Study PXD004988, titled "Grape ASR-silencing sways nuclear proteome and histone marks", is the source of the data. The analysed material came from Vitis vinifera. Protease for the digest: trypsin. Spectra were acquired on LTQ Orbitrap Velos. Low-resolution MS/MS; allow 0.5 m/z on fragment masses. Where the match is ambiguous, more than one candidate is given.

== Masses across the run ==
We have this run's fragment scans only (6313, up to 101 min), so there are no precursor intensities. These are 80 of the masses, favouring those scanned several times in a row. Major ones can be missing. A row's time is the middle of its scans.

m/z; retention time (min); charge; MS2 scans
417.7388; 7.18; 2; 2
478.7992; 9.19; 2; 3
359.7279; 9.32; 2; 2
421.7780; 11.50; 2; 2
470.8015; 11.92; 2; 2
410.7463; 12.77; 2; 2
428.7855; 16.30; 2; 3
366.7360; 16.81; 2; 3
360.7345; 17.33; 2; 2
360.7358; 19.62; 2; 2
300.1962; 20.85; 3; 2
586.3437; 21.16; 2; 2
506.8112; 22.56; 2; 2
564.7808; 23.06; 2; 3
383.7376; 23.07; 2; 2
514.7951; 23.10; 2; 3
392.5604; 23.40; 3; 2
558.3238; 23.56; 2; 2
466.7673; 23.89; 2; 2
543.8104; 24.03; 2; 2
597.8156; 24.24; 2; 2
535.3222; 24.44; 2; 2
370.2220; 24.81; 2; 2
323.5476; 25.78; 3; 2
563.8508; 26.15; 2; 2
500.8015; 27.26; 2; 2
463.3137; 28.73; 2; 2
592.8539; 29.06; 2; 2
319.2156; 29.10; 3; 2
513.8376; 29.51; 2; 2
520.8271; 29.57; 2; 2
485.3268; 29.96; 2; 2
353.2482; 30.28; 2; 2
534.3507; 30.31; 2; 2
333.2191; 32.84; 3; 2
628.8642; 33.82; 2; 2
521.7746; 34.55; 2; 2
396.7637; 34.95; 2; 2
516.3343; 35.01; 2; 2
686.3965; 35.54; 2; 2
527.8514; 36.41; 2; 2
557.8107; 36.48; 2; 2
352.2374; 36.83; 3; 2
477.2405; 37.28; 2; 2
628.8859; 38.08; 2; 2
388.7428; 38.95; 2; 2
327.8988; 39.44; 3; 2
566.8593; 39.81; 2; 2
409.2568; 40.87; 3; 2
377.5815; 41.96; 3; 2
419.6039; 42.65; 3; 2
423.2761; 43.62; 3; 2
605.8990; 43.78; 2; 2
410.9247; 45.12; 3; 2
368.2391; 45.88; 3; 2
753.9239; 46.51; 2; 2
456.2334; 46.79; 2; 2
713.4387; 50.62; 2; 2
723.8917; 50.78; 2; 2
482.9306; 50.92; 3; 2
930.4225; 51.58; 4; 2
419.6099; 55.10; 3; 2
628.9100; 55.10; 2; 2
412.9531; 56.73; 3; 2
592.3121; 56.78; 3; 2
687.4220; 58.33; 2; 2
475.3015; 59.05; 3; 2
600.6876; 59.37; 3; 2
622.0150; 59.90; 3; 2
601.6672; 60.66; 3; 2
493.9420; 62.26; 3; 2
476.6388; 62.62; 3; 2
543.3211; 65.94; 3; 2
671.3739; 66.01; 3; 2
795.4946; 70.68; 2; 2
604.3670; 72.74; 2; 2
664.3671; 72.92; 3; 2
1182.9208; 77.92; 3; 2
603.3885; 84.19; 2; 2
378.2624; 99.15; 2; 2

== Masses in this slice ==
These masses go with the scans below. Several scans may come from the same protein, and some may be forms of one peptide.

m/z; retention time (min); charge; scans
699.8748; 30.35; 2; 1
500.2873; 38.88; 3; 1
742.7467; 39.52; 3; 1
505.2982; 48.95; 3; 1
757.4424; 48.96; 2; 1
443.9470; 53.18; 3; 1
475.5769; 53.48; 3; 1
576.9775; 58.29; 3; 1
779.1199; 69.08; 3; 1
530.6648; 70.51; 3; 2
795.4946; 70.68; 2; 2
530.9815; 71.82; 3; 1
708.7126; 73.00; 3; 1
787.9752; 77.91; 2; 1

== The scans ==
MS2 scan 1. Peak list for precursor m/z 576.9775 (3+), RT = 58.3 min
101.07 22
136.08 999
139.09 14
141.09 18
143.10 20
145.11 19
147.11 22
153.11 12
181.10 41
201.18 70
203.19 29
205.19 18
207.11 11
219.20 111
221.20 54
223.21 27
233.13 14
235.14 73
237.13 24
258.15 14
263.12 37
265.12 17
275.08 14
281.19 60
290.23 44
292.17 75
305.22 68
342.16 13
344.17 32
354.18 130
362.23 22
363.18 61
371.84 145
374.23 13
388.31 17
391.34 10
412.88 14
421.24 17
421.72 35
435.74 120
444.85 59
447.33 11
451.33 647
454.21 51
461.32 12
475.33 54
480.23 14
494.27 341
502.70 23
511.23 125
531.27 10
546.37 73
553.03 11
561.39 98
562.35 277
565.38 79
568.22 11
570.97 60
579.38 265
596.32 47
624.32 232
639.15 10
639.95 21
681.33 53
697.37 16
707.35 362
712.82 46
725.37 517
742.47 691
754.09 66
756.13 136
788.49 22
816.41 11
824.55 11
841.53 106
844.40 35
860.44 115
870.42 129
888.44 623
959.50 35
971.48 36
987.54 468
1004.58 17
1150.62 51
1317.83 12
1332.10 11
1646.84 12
What it could be:
1. [+304.2054]-C[+45.9877]GLTYVYQK[+304.2054] [very strong, 99%]
Source protein: Ubiquitin-40S ribosomal protein S27a (UBI3_4, A0A438IXY7)
Interpreted peaks: 136.08: Y immonium, 290.23: y_2^2, 354.18: b_4-H2O^2, 363.18: b_4^2, 371.84: y_3^2, 435.74: b_5-H2O^2, 444.85: b_5^2, 451.33: y_1, 454.21: b_1, 494.27: b_6^2, 502.70: y_5^2, 511.23: b_2, 561.39: y_2-H2O, 562.35: y_2-NH3, 570.97: precursor-H2O^3, 579.38: y_2, 596.32: a_3, 624.32: b_3, 639.95: b_8^2, 707.35: b_4-H2O, 725.37: b_4, 742.47: y_3, 841.53: y_4, 860.44: a_5, 870.42: b_5-H2O, 888.44: b_5, 987.54: b_6, 1004.58: y_5, 1150.62: b_7

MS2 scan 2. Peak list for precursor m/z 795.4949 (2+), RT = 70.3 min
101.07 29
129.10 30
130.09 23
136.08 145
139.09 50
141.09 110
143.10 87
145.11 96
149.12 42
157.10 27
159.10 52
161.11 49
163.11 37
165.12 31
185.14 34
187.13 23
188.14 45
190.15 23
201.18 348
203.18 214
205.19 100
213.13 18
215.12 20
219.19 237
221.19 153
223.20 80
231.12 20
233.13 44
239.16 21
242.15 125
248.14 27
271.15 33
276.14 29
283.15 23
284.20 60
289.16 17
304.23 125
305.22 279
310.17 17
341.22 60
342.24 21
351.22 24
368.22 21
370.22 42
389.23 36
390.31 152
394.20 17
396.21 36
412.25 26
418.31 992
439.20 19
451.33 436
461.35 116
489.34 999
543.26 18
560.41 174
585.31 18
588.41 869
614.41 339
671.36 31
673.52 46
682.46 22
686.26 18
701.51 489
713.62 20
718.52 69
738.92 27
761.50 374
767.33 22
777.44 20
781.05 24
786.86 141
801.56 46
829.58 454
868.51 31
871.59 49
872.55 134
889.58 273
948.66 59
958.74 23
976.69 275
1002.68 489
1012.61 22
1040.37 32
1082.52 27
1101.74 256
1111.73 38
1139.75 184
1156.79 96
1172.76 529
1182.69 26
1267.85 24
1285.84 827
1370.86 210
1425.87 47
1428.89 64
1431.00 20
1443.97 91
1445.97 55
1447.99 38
What it could be:
1. [+304.2054]-LAVLQFYK[+304.2054] [very strong, 99%]
Source protein: Ubiquitin-40S ribosomal protein S27a (UBI3_4, A0A438IXY7)
Interpreted peaks: 136.08: Y immonium, 390.31: a_1, 418.31: b_1, 451.33: y_1, 461.35: a_2, 489.34: b_2, 560.41: a_3, 588.41: b_3, 614.41: y_2, 673.52: a_4, 701.51: b_4, 761.50: y_3, 786.86: precursor-H2O^2, 801.56: a_5, 829.58: b_5, 872.55: y_4-NH3, 889.58: y_4, 948.66: a_6, 958.74: b_6-H2O, 976.69: b_6, 1002.68: y_5, 1101.74: y_6, 1111.73: a_7, 1139.75: b_7, 1172.76: y_7

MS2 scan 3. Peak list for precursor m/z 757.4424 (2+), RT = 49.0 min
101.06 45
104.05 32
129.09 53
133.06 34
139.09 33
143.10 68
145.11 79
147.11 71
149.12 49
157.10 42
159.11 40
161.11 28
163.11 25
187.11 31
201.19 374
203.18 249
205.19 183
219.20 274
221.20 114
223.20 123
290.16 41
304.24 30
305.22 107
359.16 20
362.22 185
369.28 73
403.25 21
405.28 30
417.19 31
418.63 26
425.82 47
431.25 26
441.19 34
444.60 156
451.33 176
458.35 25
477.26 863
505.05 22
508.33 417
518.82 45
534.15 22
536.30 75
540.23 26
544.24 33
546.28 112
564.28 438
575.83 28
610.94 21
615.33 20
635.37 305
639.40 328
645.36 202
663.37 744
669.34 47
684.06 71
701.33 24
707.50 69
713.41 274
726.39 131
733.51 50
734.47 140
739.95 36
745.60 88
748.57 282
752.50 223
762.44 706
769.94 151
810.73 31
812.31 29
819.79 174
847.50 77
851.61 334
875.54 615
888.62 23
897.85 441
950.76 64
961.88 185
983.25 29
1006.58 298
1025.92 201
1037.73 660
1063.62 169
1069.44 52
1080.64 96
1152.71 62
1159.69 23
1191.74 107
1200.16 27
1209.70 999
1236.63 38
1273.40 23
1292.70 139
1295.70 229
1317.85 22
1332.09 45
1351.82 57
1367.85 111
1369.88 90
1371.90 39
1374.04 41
What it could be:
1. [+304.2054]-GDSVVLMGK[+304.2054] [very strong, 99%]
Source protein: 60S acidic ribosomal protein P0 (VitviT2T_019414, A0ABY9D1A6)
Interpreted peaks: 104.05: M immonium, 362.22: b_1, 451.33: y_1, 477.26: b_2, 508.33: y_2, 536.30: a_3, 546.28: b_3-H2O, 564.28: b_3, 639.40: y_3, 645.36: b_4-H2O, 663.37: b_4, 734.47: a_5 or y_4-H2O, 748.57: precursor-H2O^2, 752.50: y_4, 762.44: b_5, 847.50: a_6, 851.61: y_5, 875.54: b_6, 950.76: y_6, 1006.58: b_7, 1037.73: y_7, 1063.62: b_8, 1152.71: y_8

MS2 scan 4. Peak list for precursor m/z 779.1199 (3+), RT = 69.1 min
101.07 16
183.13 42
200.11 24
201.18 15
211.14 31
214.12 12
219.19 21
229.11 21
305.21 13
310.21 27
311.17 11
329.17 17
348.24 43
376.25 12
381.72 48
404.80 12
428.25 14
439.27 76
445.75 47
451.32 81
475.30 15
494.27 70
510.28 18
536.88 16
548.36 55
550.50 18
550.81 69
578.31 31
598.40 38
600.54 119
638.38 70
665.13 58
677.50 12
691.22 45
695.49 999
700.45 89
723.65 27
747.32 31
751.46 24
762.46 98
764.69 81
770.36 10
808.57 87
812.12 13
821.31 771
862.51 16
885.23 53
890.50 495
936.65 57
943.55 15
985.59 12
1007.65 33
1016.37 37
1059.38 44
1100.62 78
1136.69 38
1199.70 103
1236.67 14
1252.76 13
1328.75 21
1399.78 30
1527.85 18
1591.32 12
What it could be:
1. [+304.2054]-ASDLAQPLVEAQIPFK[+304.2054] [very strong, 99%]
Source protein: UspA domain-containing protein (VITISV_039450, A5BW05)
Interpreted peaks: 376.25: b_1, 381.72: b_5^2, 445.75: b_6^2, 451.32: y_1, 494.27: b_7^2, 550.81: b_8^2, 578.31: b_3, 598.40: y_2, 600.54: b_9^2, 665.13: b_10^2, 695.49: y_3, 700.45: b_11^2, 723.65: y_10^2, 762.46: b_5, 764.69: b_12^2, 808.57: y_4, 821.31: b_13^2, 890.50: b_6, 936.65: y_5, 1007.65: y_6, 1100.62: b_8, 1136.69: y_7, 1199.70: b_9, 1328.75: b_10, 1399.78: b_11, 1527.85: b_12

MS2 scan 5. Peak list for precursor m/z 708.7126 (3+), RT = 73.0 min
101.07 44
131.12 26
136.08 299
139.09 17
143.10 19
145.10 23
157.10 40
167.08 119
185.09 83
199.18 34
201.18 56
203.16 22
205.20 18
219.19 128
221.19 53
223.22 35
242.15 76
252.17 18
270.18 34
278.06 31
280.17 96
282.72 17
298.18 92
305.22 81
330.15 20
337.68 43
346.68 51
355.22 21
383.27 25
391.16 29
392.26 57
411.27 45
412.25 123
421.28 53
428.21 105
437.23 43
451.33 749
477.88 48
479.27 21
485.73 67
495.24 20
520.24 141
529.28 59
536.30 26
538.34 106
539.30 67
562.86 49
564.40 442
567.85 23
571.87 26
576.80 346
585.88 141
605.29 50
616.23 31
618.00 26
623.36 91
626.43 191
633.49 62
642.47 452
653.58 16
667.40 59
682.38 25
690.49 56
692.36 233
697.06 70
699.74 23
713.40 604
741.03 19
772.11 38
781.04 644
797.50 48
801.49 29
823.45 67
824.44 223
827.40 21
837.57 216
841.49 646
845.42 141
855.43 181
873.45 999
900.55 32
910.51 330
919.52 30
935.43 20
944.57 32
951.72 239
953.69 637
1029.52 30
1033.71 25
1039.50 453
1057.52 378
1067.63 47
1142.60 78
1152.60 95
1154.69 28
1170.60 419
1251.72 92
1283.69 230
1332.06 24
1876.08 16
What it could be:
1. [+304.2054]-SSGSSYPSLLQC[+45.9877]LK[+304.2054] [very strong, 99%]
Source protein: Trypsin (P00761, Sus scrofa), a common contaminant
Interpreted peaks: 136.08: Y immonium, 392.26: b_1, 421.28: y_4^2, 451.33: y_1, 477.88: y_5^2, 479.27: b_2, 485.73: b_7^2, 520.24: b_8-H2O^2, 529.28: b_8^2, 536.30: b_3, 564.40: y_2, 576.80: b_9-H2O^2, 585.88: b_9^2, 605.29: b_4-H2O, 623.36: b_4, 626.43: y_8^2, 633.49: b_10-H2O^2, 642.47: b_10^2, 682.38: a_5, 692.36: b_5-H2O, 713.40: y_3, 781.04: b_12^2, 824.44: y_4-NH3, 837.57: b_13^2, 841.49: y_4, 845.42: a_6, 855.43: b_6-H2O, 873.45: b_6, 1039.50: b_8-H2O, 1057.52: b_8, 1067.63: y_6, 1152.60: b_9-H2O, 1154.69: y_7, 1170.60: b_9, 1251.72: y_8, 1283.69: b_10

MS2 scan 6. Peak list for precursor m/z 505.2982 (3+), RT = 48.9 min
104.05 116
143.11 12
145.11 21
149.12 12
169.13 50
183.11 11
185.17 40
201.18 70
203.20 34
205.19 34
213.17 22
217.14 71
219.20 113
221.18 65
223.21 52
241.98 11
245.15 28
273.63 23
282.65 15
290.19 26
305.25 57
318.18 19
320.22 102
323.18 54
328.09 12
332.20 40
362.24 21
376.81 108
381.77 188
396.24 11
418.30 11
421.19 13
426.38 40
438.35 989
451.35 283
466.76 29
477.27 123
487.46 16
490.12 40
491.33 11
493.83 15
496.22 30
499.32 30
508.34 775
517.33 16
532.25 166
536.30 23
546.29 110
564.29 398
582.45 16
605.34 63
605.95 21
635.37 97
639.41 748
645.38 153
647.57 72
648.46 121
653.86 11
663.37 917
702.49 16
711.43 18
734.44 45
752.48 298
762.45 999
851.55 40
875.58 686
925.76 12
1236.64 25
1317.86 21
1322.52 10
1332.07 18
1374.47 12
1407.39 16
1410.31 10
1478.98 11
The same neutral mass as scan 3, at another charge and at about the same time. Recurring here: scan 3's b_4, b_5, b_6, y_1, y_2, y_3, y_4 and y_5.
What it could be:
1. [+304.2054]-GDSVVLMGK[+304.2054] [very strong, 99%]
Source protein: 60S acidic ribosomal protein P0 (VitviT2T_019414, A0ABY9D1A6)
Interpreted peaks: 104.05: M immonium, 320.22: y_3^2, 323.18: b_4-H2O^2, 332.20: b_4^2, 362.24: b_1, 376.81: y_4^2, 381.77: b_5^2, 426.38: y_5^2, 438.35: b_6^2, 451.35: y_1, 477.27: b_2, 499.32: precursor-H2O^3, 508.34: y_2, 532.25: b_8^2, 536.30: a_3, 546.29: b_3-H2O, 564.29: b_3, 635.37: a_4, 639.41: y_3, 645.38: b_4-H2O, 663.37: b_4, 752.48: y_4, 762.45: b_5, 851.55: y_5, 875.58: b_6

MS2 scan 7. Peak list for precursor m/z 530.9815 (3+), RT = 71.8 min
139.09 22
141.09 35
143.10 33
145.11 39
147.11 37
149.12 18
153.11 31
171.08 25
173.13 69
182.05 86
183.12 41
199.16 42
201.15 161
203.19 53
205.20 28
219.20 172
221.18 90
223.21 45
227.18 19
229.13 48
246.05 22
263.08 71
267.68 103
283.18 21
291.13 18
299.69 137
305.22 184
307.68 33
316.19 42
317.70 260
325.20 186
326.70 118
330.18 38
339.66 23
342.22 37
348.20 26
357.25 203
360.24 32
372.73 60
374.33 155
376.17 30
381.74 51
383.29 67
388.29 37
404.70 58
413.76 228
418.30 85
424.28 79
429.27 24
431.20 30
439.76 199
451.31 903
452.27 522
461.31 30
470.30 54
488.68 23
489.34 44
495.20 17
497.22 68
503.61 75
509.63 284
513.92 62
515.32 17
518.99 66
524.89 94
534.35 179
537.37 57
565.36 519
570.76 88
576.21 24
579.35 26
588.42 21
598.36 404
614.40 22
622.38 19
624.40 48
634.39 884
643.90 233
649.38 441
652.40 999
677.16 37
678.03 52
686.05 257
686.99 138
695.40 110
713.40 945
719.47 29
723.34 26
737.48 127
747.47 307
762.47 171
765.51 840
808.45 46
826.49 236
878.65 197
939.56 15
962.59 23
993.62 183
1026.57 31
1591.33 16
What it could be:
1. [+304.2054]-FISLLDM[+15.9949]K[+304.2054] [very strong, 99%]
Source protein: Selenoprotein H (VIT_04s0008g02590, D7SU28)
Interpreted peaks: 299.69: y_2^2, 326.70: b_3^2, 357.25: y_3^2, 374.33: b_4-H2O^2, 383.29: b_4^2, 404.70: y_4-H2O^2, 413.76: y_4^2, 424.28: a_1, 439.76: b_5^2, 451.31: y_1, 461.31: y_5-H2O^2, 470.30: y_5^2, 497.22: b_6^2, 513.92: y_6^2, 537.37: a_2, 565.36: b_2, 570.76: b_7^2 or y_7^2, 598.36: y_2, 624.40: a_3, 634.39: b_3-H2O, 652.40: b_3, 695.40: y_3-H2O, 713.40: y_3, 737.48: a_4, 747.47: b_4-H2O, 765.51: b_4, 808.45: y_4-H2O, 826.49: y_4, 878.65: b_5, 939.56: y_5, 993.62: b_6, 1026.57: y_6

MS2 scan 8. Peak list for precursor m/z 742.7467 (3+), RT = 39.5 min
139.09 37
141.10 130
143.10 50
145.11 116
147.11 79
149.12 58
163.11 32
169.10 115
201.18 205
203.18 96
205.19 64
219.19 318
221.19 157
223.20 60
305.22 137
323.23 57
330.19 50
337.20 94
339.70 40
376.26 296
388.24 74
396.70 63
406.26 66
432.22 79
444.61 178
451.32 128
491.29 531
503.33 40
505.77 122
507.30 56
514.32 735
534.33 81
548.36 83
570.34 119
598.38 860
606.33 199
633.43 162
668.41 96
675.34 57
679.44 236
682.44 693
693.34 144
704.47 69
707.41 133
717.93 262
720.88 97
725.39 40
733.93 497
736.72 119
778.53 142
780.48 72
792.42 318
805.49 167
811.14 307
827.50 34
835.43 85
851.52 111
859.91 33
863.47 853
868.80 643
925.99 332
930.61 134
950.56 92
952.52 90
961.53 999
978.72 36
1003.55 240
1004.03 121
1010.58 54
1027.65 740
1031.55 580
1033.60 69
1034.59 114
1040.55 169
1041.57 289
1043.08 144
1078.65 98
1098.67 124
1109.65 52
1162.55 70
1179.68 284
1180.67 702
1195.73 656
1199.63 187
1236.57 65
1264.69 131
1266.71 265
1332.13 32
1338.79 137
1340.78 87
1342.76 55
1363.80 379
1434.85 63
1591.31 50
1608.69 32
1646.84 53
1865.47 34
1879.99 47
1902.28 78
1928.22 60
What it could be:
1. [+304.2054]-AN[+0.9840]DSVAPAPAPPERPK[+304.2054] [very strong, 99%]
Source protein: Selenoprotein H (VIT_04s0008g02590, D7SU28)
Interpreted peaks: 376.26: b_1, 396.70: b_5^2, 432.22: b_6^2, 451.32: y_1, 491.29: b_2, 507.30: b_8-H2O^2, 514.32: y_6^2, 548.36: y_2, 598.38: y_8^2, 606.33: b_3, 675.34: b_4-H2O, 682.44: y_10^2, 693.34: b_4, 704.47: y_3, 717.93: y_11^2, 736.72: precursor-H2O^3, 792.42: b_5, 811.14: y_13^2, 835.43: a_6, 863.47: b_6, 868.80: y_14^2, 925.99: y_15^2, 930.61: y_5, 1010.58: y_6-NH3, 1027.65: y_6, 1031.55: b_8, 1098.67: y_7, 1195.73: y_8, 1199.63: b_10, 1266.71: y_9, 1363.80: y_10, 1434.85: y_11

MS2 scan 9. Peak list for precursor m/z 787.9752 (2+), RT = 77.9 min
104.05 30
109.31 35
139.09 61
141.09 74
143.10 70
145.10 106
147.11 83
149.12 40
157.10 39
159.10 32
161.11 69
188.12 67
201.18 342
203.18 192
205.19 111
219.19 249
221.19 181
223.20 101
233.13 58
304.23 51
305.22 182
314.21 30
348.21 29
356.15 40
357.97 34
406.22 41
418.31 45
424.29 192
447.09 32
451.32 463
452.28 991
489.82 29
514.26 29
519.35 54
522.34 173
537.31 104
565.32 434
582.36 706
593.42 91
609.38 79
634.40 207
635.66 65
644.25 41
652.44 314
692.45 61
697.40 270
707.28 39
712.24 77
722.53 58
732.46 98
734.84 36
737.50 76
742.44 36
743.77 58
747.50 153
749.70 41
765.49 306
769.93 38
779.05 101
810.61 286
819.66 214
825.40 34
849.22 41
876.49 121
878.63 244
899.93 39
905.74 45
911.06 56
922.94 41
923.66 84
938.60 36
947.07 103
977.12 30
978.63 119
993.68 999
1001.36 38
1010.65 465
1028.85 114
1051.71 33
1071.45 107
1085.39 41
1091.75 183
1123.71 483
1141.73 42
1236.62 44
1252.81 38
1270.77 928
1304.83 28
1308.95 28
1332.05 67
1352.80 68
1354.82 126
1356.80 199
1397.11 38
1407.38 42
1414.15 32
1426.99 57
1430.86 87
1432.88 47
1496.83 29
Against scan 7, the neutral mass is about 15.99 Da lighter. Shared peaks include scan 7's b_2, b_3, b_4, b_5, b_6 and y_1. Moved by the same mass: scan 7's y_2 to 582.36, y_3 to 697.40, y_4 to 810.61, y_5 to 923.66, y_6 to 1010.65.
What it could be:
1. [+304.2054]-FISLLDMK[+304.2054] [very strong, 99%]
Source protein: Selenoprotein H (VIT_04s0008g02590, D7SU28)
Interpreted peaks: 104.05: M immonium, 424.29: a_1, 451.32: y_1, 452.28: b_1, 537.31: a_2, 565.32: b_2, 582.36: y_2, 634.40: b_3-H2O, 652.44: b_3, 697.40: y_3, 737.50: a_4, 747.50: b_4-H2O, 765.49: b_4, 779.05: precursor-H2O^2, 810.61: y_4, 878.63: b_5, 923.66: y_5, 993.68: b_6, 1010.65: y_6, 1123.71: y_7

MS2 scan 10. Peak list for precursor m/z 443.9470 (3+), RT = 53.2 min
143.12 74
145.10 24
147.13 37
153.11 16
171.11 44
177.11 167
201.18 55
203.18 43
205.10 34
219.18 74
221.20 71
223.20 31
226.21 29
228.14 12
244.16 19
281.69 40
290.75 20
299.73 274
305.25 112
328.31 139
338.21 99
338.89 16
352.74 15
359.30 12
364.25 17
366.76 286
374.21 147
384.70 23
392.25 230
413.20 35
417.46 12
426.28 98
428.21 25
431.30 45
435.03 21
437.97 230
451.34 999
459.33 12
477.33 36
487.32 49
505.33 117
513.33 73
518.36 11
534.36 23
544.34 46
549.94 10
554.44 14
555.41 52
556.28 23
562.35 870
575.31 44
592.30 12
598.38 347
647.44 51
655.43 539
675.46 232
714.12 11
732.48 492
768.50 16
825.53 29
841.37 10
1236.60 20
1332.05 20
What it could be:
1. [+304.2054]-SIGLGFK[+304.2054] [very strong, 99%]
Source protein: 40S ribosomal protein S11 (RPS11_1, A0A438F1I4)
Interpreted peaks: 226.21: y_1^2, 299.73: y_2^2, 328.31: y_3^2, 338.21: b_4^2, 366.76: b_5^2, 384.70: y_4^2, 392.25: b_1, 413.20: y_5^2, 431.30: b_6-H2O^2, 437.97: precursor-H2O^3, 451.34: y_1, 477.33: a_2, 487.32: b_2-H2O, 505.33: b_2, 534.36: a_3, 544.34: b_3-H2O, 562.35: b_3, 598.38: y_2, 655.43: y_3, 675.46: b_4, 732.48: b_5, 768.50: y_4, 825.53: y_5

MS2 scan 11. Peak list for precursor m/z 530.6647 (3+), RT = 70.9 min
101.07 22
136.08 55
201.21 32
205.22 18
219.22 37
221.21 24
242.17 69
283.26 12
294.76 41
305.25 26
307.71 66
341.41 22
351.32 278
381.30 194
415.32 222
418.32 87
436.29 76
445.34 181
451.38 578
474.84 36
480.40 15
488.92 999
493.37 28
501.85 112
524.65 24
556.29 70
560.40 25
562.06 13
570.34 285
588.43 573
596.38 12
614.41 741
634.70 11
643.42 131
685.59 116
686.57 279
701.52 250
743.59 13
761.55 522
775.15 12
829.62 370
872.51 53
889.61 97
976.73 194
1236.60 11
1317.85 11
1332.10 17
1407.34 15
Same neutral mass as scan 2, in a different charge state. The peaks in common include scan 2's b_3, b_4, b_5, b_6, y_1, y_2, y_3 and y_4.
What it could be:
1. [+304.2054]-LAVLQFYK[+304.2054] [very strong, 99%]
Source protein: Ubiquitin-40S ribosomal protein S27a (UBI3_4, A0A438IXY7)
Interpreted peaks: 136.08: Y immonium, 294.76: b_3^2, 307.71: y_2^2, 351.32: b_4^2, 381.30: y_3^2, 415.32: b_5^2, 418.32: b_1, 436.29: y_4-H2O^2, 445.34: y_4^2, 451.38: y_1, 488.92: b_6^2, 501.85: y_5^2, 524.65: precursor-H2O^3, 560.40: a_3, 570.34: b_7^2 or b_3-H2O, 588.43: b_3, 596.38: y_2-H2O, 614.41: y_2, 701.52: b_4, 761.55: y_3, 829.62: b_5, 872.51: y_4-NH3, 889.61: y_4, 976.73: b_6

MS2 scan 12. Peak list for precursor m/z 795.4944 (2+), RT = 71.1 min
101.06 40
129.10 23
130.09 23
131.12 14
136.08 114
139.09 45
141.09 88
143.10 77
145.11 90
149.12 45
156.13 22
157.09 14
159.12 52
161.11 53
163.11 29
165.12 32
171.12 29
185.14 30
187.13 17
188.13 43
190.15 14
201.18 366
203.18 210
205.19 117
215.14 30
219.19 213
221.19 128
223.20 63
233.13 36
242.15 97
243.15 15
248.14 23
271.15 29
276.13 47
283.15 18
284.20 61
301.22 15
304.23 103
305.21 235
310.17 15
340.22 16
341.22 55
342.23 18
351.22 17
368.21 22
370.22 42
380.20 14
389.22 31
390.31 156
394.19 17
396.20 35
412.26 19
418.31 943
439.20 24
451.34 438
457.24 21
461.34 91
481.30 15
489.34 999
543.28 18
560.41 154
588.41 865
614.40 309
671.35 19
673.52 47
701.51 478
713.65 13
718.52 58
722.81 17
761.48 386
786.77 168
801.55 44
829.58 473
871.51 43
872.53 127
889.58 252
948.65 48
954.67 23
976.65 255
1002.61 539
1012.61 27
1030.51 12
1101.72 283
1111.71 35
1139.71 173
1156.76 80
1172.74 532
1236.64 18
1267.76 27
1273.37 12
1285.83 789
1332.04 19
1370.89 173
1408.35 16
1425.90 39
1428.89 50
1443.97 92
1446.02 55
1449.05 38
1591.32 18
Same precursor as scan 2. Recurring here: that scan's b_7, y_1, y_2, y_3, y_4, y_5, y_6 and y_7.
What it could be:
1. [+304.2054]-LAVLQFYK[+304.2054] [very strong, 99%]
Source protein: Ubiquitin-40S ribosomal protein S27a (UBI3_4, A0A438IXY7)
Interpreted peaks: 136.08: Y immonium, 390.31: a_1, 418.31: b_1, 451.34: y_1, 461.34: a_2, 489.34: b_2, 560.41: a_3, 588.41: b_3, 614.40: y_2, 673.52: a_4, 701.51: b_4, 761.48: y_3, 786.77: precursor-H2O^2, 801.55: a_5, 829.58: b_5, 871.51: y_4-H2O, 872.53: y_4-NH3, 889.58: y_4, 948.65: a_6, 976.65: b_6, 1002.61: y_5, 1101.72: y_6, 1111.71: a_7, 1139.71: b_7, 1172.74: y_7

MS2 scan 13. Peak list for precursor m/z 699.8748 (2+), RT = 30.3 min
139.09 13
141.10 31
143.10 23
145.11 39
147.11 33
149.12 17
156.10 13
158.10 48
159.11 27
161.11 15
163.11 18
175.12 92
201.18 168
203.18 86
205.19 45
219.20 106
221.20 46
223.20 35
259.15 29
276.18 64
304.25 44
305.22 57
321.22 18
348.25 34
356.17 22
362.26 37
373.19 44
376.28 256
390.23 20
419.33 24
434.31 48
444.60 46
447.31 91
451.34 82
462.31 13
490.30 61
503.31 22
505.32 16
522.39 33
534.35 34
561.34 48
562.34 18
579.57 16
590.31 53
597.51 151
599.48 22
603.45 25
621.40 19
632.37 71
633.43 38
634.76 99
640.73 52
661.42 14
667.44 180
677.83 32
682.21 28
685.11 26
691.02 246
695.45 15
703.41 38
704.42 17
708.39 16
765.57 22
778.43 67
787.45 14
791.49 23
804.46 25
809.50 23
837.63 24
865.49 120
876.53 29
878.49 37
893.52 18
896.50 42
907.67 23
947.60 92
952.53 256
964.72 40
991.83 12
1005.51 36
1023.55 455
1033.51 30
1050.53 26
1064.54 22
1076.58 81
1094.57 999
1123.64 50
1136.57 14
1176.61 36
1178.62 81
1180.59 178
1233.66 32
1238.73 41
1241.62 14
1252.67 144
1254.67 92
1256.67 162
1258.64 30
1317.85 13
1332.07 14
What it could be:
1. [+304.2054]-AASSSTSLNTR [very strong, 99%]
Source protein: Multiprotein-bridging factor 1a (MBF1A_2, A0A438C8N5)
Interpreted peaks: 158.10: y_1-NH3, 175.12: y_1, 259.15: y_2-NH3, 276.18: y_2, 348.25: a_1, 373.19: y_3-NH3, 376.28: b_1, 390.23: y_3, 419.33: a_2, 447.31: b_2, 503.31: y_4, 534.35: b_3, 590.31: y_5, 603.45: b_4-H2O, 621.40: b_4, 691.02: precursor-H2O^2, 708.39: b_5, 778.43: y_7, 791.49: b_6-H2O, 809.50: b_6, 865.49: y_8, 878.49: b_7-H2O, 896.50: b_7, 952.53: y_9, 1005.51: y_10-H2O, 1023.55: y_10, 1123.64: b_9

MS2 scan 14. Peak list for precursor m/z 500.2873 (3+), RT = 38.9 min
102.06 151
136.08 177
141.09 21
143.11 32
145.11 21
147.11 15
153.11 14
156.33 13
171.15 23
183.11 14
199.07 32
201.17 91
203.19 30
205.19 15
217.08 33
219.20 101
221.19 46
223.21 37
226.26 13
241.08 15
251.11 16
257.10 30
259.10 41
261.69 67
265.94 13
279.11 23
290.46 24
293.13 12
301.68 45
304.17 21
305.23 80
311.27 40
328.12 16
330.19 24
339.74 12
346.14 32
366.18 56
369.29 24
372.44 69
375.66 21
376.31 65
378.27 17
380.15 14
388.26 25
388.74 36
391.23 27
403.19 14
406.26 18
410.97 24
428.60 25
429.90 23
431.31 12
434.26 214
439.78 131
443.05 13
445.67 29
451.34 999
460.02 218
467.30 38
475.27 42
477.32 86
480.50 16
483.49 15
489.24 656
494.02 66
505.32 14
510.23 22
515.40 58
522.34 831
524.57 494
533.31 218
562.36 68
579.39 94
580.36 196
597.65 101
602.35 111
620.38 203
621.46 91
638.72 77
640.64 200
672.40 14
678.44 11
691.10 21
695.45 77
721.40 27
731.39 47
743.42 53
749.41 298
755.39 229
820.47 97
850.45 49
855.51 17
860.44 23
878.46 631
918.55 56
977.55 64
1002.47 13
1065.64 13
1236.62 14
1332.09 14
What it could be:
1. [+304.2054]-EVSEEVAK[+304.2054] [very strong, 99%]
Source protein: 60S acidic ribosomal protein P0 (VitviT2T_019414, A0ABY9D1A6)
Interpreted peaks: 261.69: y_2^2, 366.18: b_4-H2O^2, 434.26: b_1, 439.78: b_5^2, 451.34: y_1, 489.24: b_6^2, 515.40: b_2-H2O, 522.34: y_2, 524.57: b_7^2 or y_7-H2O^2, 533.31: b_2 or y_7^2, 602.35: b_3-H2O, 620.38: b_3, 621.46: y_3, 731.39: b_4-H2O, 749.41: b_4, 860.44: b_5-H2O, 878.46: b_5, 977.55: b_6, 1065.64: y_7

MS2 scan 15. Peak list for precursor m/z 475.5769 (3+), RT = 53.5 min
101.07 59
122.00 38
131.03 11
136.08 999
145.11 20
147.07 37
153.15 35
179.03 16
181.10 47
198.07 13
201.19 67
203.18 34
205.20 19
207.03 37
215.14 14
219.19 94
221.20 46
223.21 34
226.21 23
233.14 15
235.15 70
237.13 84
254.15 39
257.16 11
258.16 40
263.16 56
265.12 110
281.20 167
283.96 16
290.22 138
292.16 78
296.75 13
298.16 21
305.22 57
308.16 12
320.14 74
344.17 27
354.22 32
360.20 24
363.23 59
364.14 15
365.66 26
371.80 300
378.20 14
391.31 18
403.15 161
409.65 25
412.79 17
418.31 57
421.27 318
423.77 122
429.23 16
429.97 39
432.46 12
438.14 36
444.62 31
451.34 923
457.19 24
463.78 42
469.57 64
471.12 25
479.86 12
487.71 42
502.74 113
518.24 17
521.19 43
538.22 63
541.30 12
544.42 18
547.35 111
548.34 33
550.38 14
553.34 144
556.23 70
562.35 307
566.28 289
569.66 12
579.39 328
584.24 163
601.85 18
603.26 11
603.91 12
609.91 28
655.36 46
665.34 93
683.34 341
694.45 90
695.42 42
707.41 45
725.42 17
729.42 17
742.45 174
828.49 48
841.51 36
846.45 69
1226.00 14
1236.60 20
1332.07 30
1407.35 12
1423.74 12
Relative to scan 1, the neutral mass is about 304.20 Da lighter. Shared peaks include scan 1's y_1, y_2, y_2^2, y_3, y_3^2, y_4 and y_5^2. Shifted by that mass: that scan's b_2 to 207.03, b_3 to 320.14, b_5 to 584.24, b_6 to 683.34, b_7 to 846.45.
What it could be:
1. C[+45.9877]GLTYVYQK[+304.2054] [very strong, 99%]
Source protein: Ubiquitin-40S ribosomal protein S27a (UBI3_4, A0A438IXY7)
Interpreted peaks: 122.00: a_1, 136.08: Y immonium, 207.03: b_2, 226.21: y_1^2, 290.22: y_2^2, 292.16: a_3, 320.14: b_3, 371.80: y_3^2, 403.15: b_4-H2O, 421.27: y_4^2 or b_4, 423.77: b_7^2, 451.34: y_1, 487.71: b_8^2, 502.74: y_5^2, 553.34: y_6^2, 562.35: y_2-NH3, 566.28: b_5-H2O, 579.39: y_2, 584.24: b_5, 609.91: y_7^2, 665.34: b_6-H2O, 683.34: b_6, 742.45: y_3, 841.51: y_4, 846.45: b_7

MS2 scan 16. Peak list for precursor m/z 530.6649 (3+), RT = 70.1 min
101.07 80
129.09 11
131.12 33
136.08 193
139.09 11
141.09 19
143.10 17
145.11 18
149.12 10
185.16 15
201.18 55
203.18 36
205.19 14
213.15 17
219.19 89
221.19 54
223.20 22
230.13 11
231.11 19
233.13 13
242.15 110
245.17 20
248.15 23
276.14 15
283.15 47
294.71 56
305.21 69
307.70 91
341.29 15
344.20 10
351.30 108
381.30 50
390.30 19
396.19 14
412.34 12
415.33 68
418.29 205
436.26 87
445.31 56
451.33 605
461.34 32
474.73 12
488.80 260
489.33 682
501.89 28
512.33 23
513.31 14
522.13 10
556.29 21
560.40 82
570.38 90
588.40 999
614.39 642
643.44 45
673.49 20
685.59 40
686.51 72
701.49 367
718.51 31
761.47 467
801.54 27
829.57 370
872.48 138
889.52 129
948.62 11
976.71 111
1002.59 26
The same precursor as scan 11. The peaks in common include scan 11's y_1, y_2, y_2^2, y_3, y_3^2, y_4, y_4^2 and y_5^2.
What it could be:
1. [+304.2054]-LAVLQFYK[+304.2054] [very strong, 99%]
Source protein: Ubiquitin-40S ribosomal protein S27a (UBI3_4, A0A438IXY7)
Interpreted peaks: 136.08: Y immonium, 307.70: y_2^2, 351.30: b_4^2, 381.30: y_3^2, 415.33: b_5^2, 418.29: b_1, 445.31: y_4^2, 451.33: y_1, 461.34: a_2, 488.80: b_6^2, 489.33: b_2, 501.89: y_5^2, 560.40: a_3, 570.38: b_7^2 or b_3-H2O, 588.40: b_3, 614.39: y_2, 701.49: b_4, 761.47: y_3, 829.57: b_5, 872.48: y_4-NH3, 889.52: y_4, 976.71: b_6, 1002.59: y_5

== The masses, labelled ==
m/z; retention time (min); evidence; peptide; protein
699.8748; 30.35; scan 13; [+304.2054]-AASSSTSLNTR; Multiprotein-bridging factor 1a (A0A438C8N5)
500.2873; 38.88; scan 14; [+304.2054]-EVSEEVAK[+304.2054]; 60S acidic ribosomal protein P0 (A0ABY9D1A6)
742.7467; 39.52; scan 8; [+304.2054]-AN[+0.9840]DSVAPAPAPPERPK[+304.2054]; Selenoprotein H (D7SU28)
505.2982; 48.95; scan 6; [+304.2054]-GDSVVLMGK[+304.2054]; 60S acidic ribosomal protein P0 (A0ABY9D1A6)
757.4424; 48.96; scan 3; [+304.2054]-GDSVVLMGK[+304.2054]; 60S acidic ribosomal protein P0 (A0ABY9D1A6)
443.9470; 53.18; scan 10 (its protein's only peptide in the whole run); [+304.2054]-SIGLGFK[+304.2054]; 40S ribosomal protein S11 (A0A438F1I4) (rests on one peptide)
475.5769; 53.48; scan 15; C[+45.9877]GLTYVYQK[+304.2054]; Ubiquitin-40S ribosomal protein S27a (A0A438IXY7)
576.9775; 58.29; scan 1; [+304.2054]-C[+45.9877]GLTYVYQK[+304.2054]; Ubiquitin-40S ribosomal protein S27a (A0A438IXY7)
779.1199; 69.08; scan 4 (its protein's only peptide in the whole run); [+304.2054]-ASDLAQPLVEAQIPFK[+304.2054]; UspA domain-containing protein (A5BW05) (rests on one peptide)
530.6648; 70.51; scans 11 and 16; [+304.2054]-LAVLQFYK[+304.2054]; Ubiquitin-40S ribosomal protein S27a (A0A438IXY7)
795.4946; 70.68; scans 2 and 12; [+304.2054]-LAVLQFYK[+304.2054]; Ubiquitin-40S ribosomal protein S27a (A0A438IXY7)
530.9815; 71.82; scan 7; [+304.2054]-FISLLDM[+15.9949]K[+304.2054]; Selenoprotein H (D7SU28)
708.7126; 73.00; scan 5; [+304.2054]-SSGSSYPSLLQC[+45.9877]LK[+304.2054]; Trypsin (P00761) of Sus scrofa, a contaminant
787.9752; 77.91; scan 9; [+304.2054]-FISLLDMK[+304.2054]; Selenoprotein H (D7SU28)

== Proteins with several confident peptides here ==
- Scans 1, 2, 11, 12, 15 and 16: 2 peptides of Ubiquitin-40S ribosomal protein S27a (UBI3_4, A0A438IXY7). These scans cover residues 100-107 and 144-152 of its 307 residues.
- Scans 3, 6 and 14: 2 peptides of 60S acidic ribosomal protein P0 (VitviT2T_019414, A0ABY9D1A6). These scans cover residues 50-58 and 100-107 of its 320 residues.
- Scans 7, 8 and 9: 2 peptides of Selenoprotein H (VIT_04s0008g02590, D7SU28). These scans cover residues 34-49 and 124-131 of its 154 residues.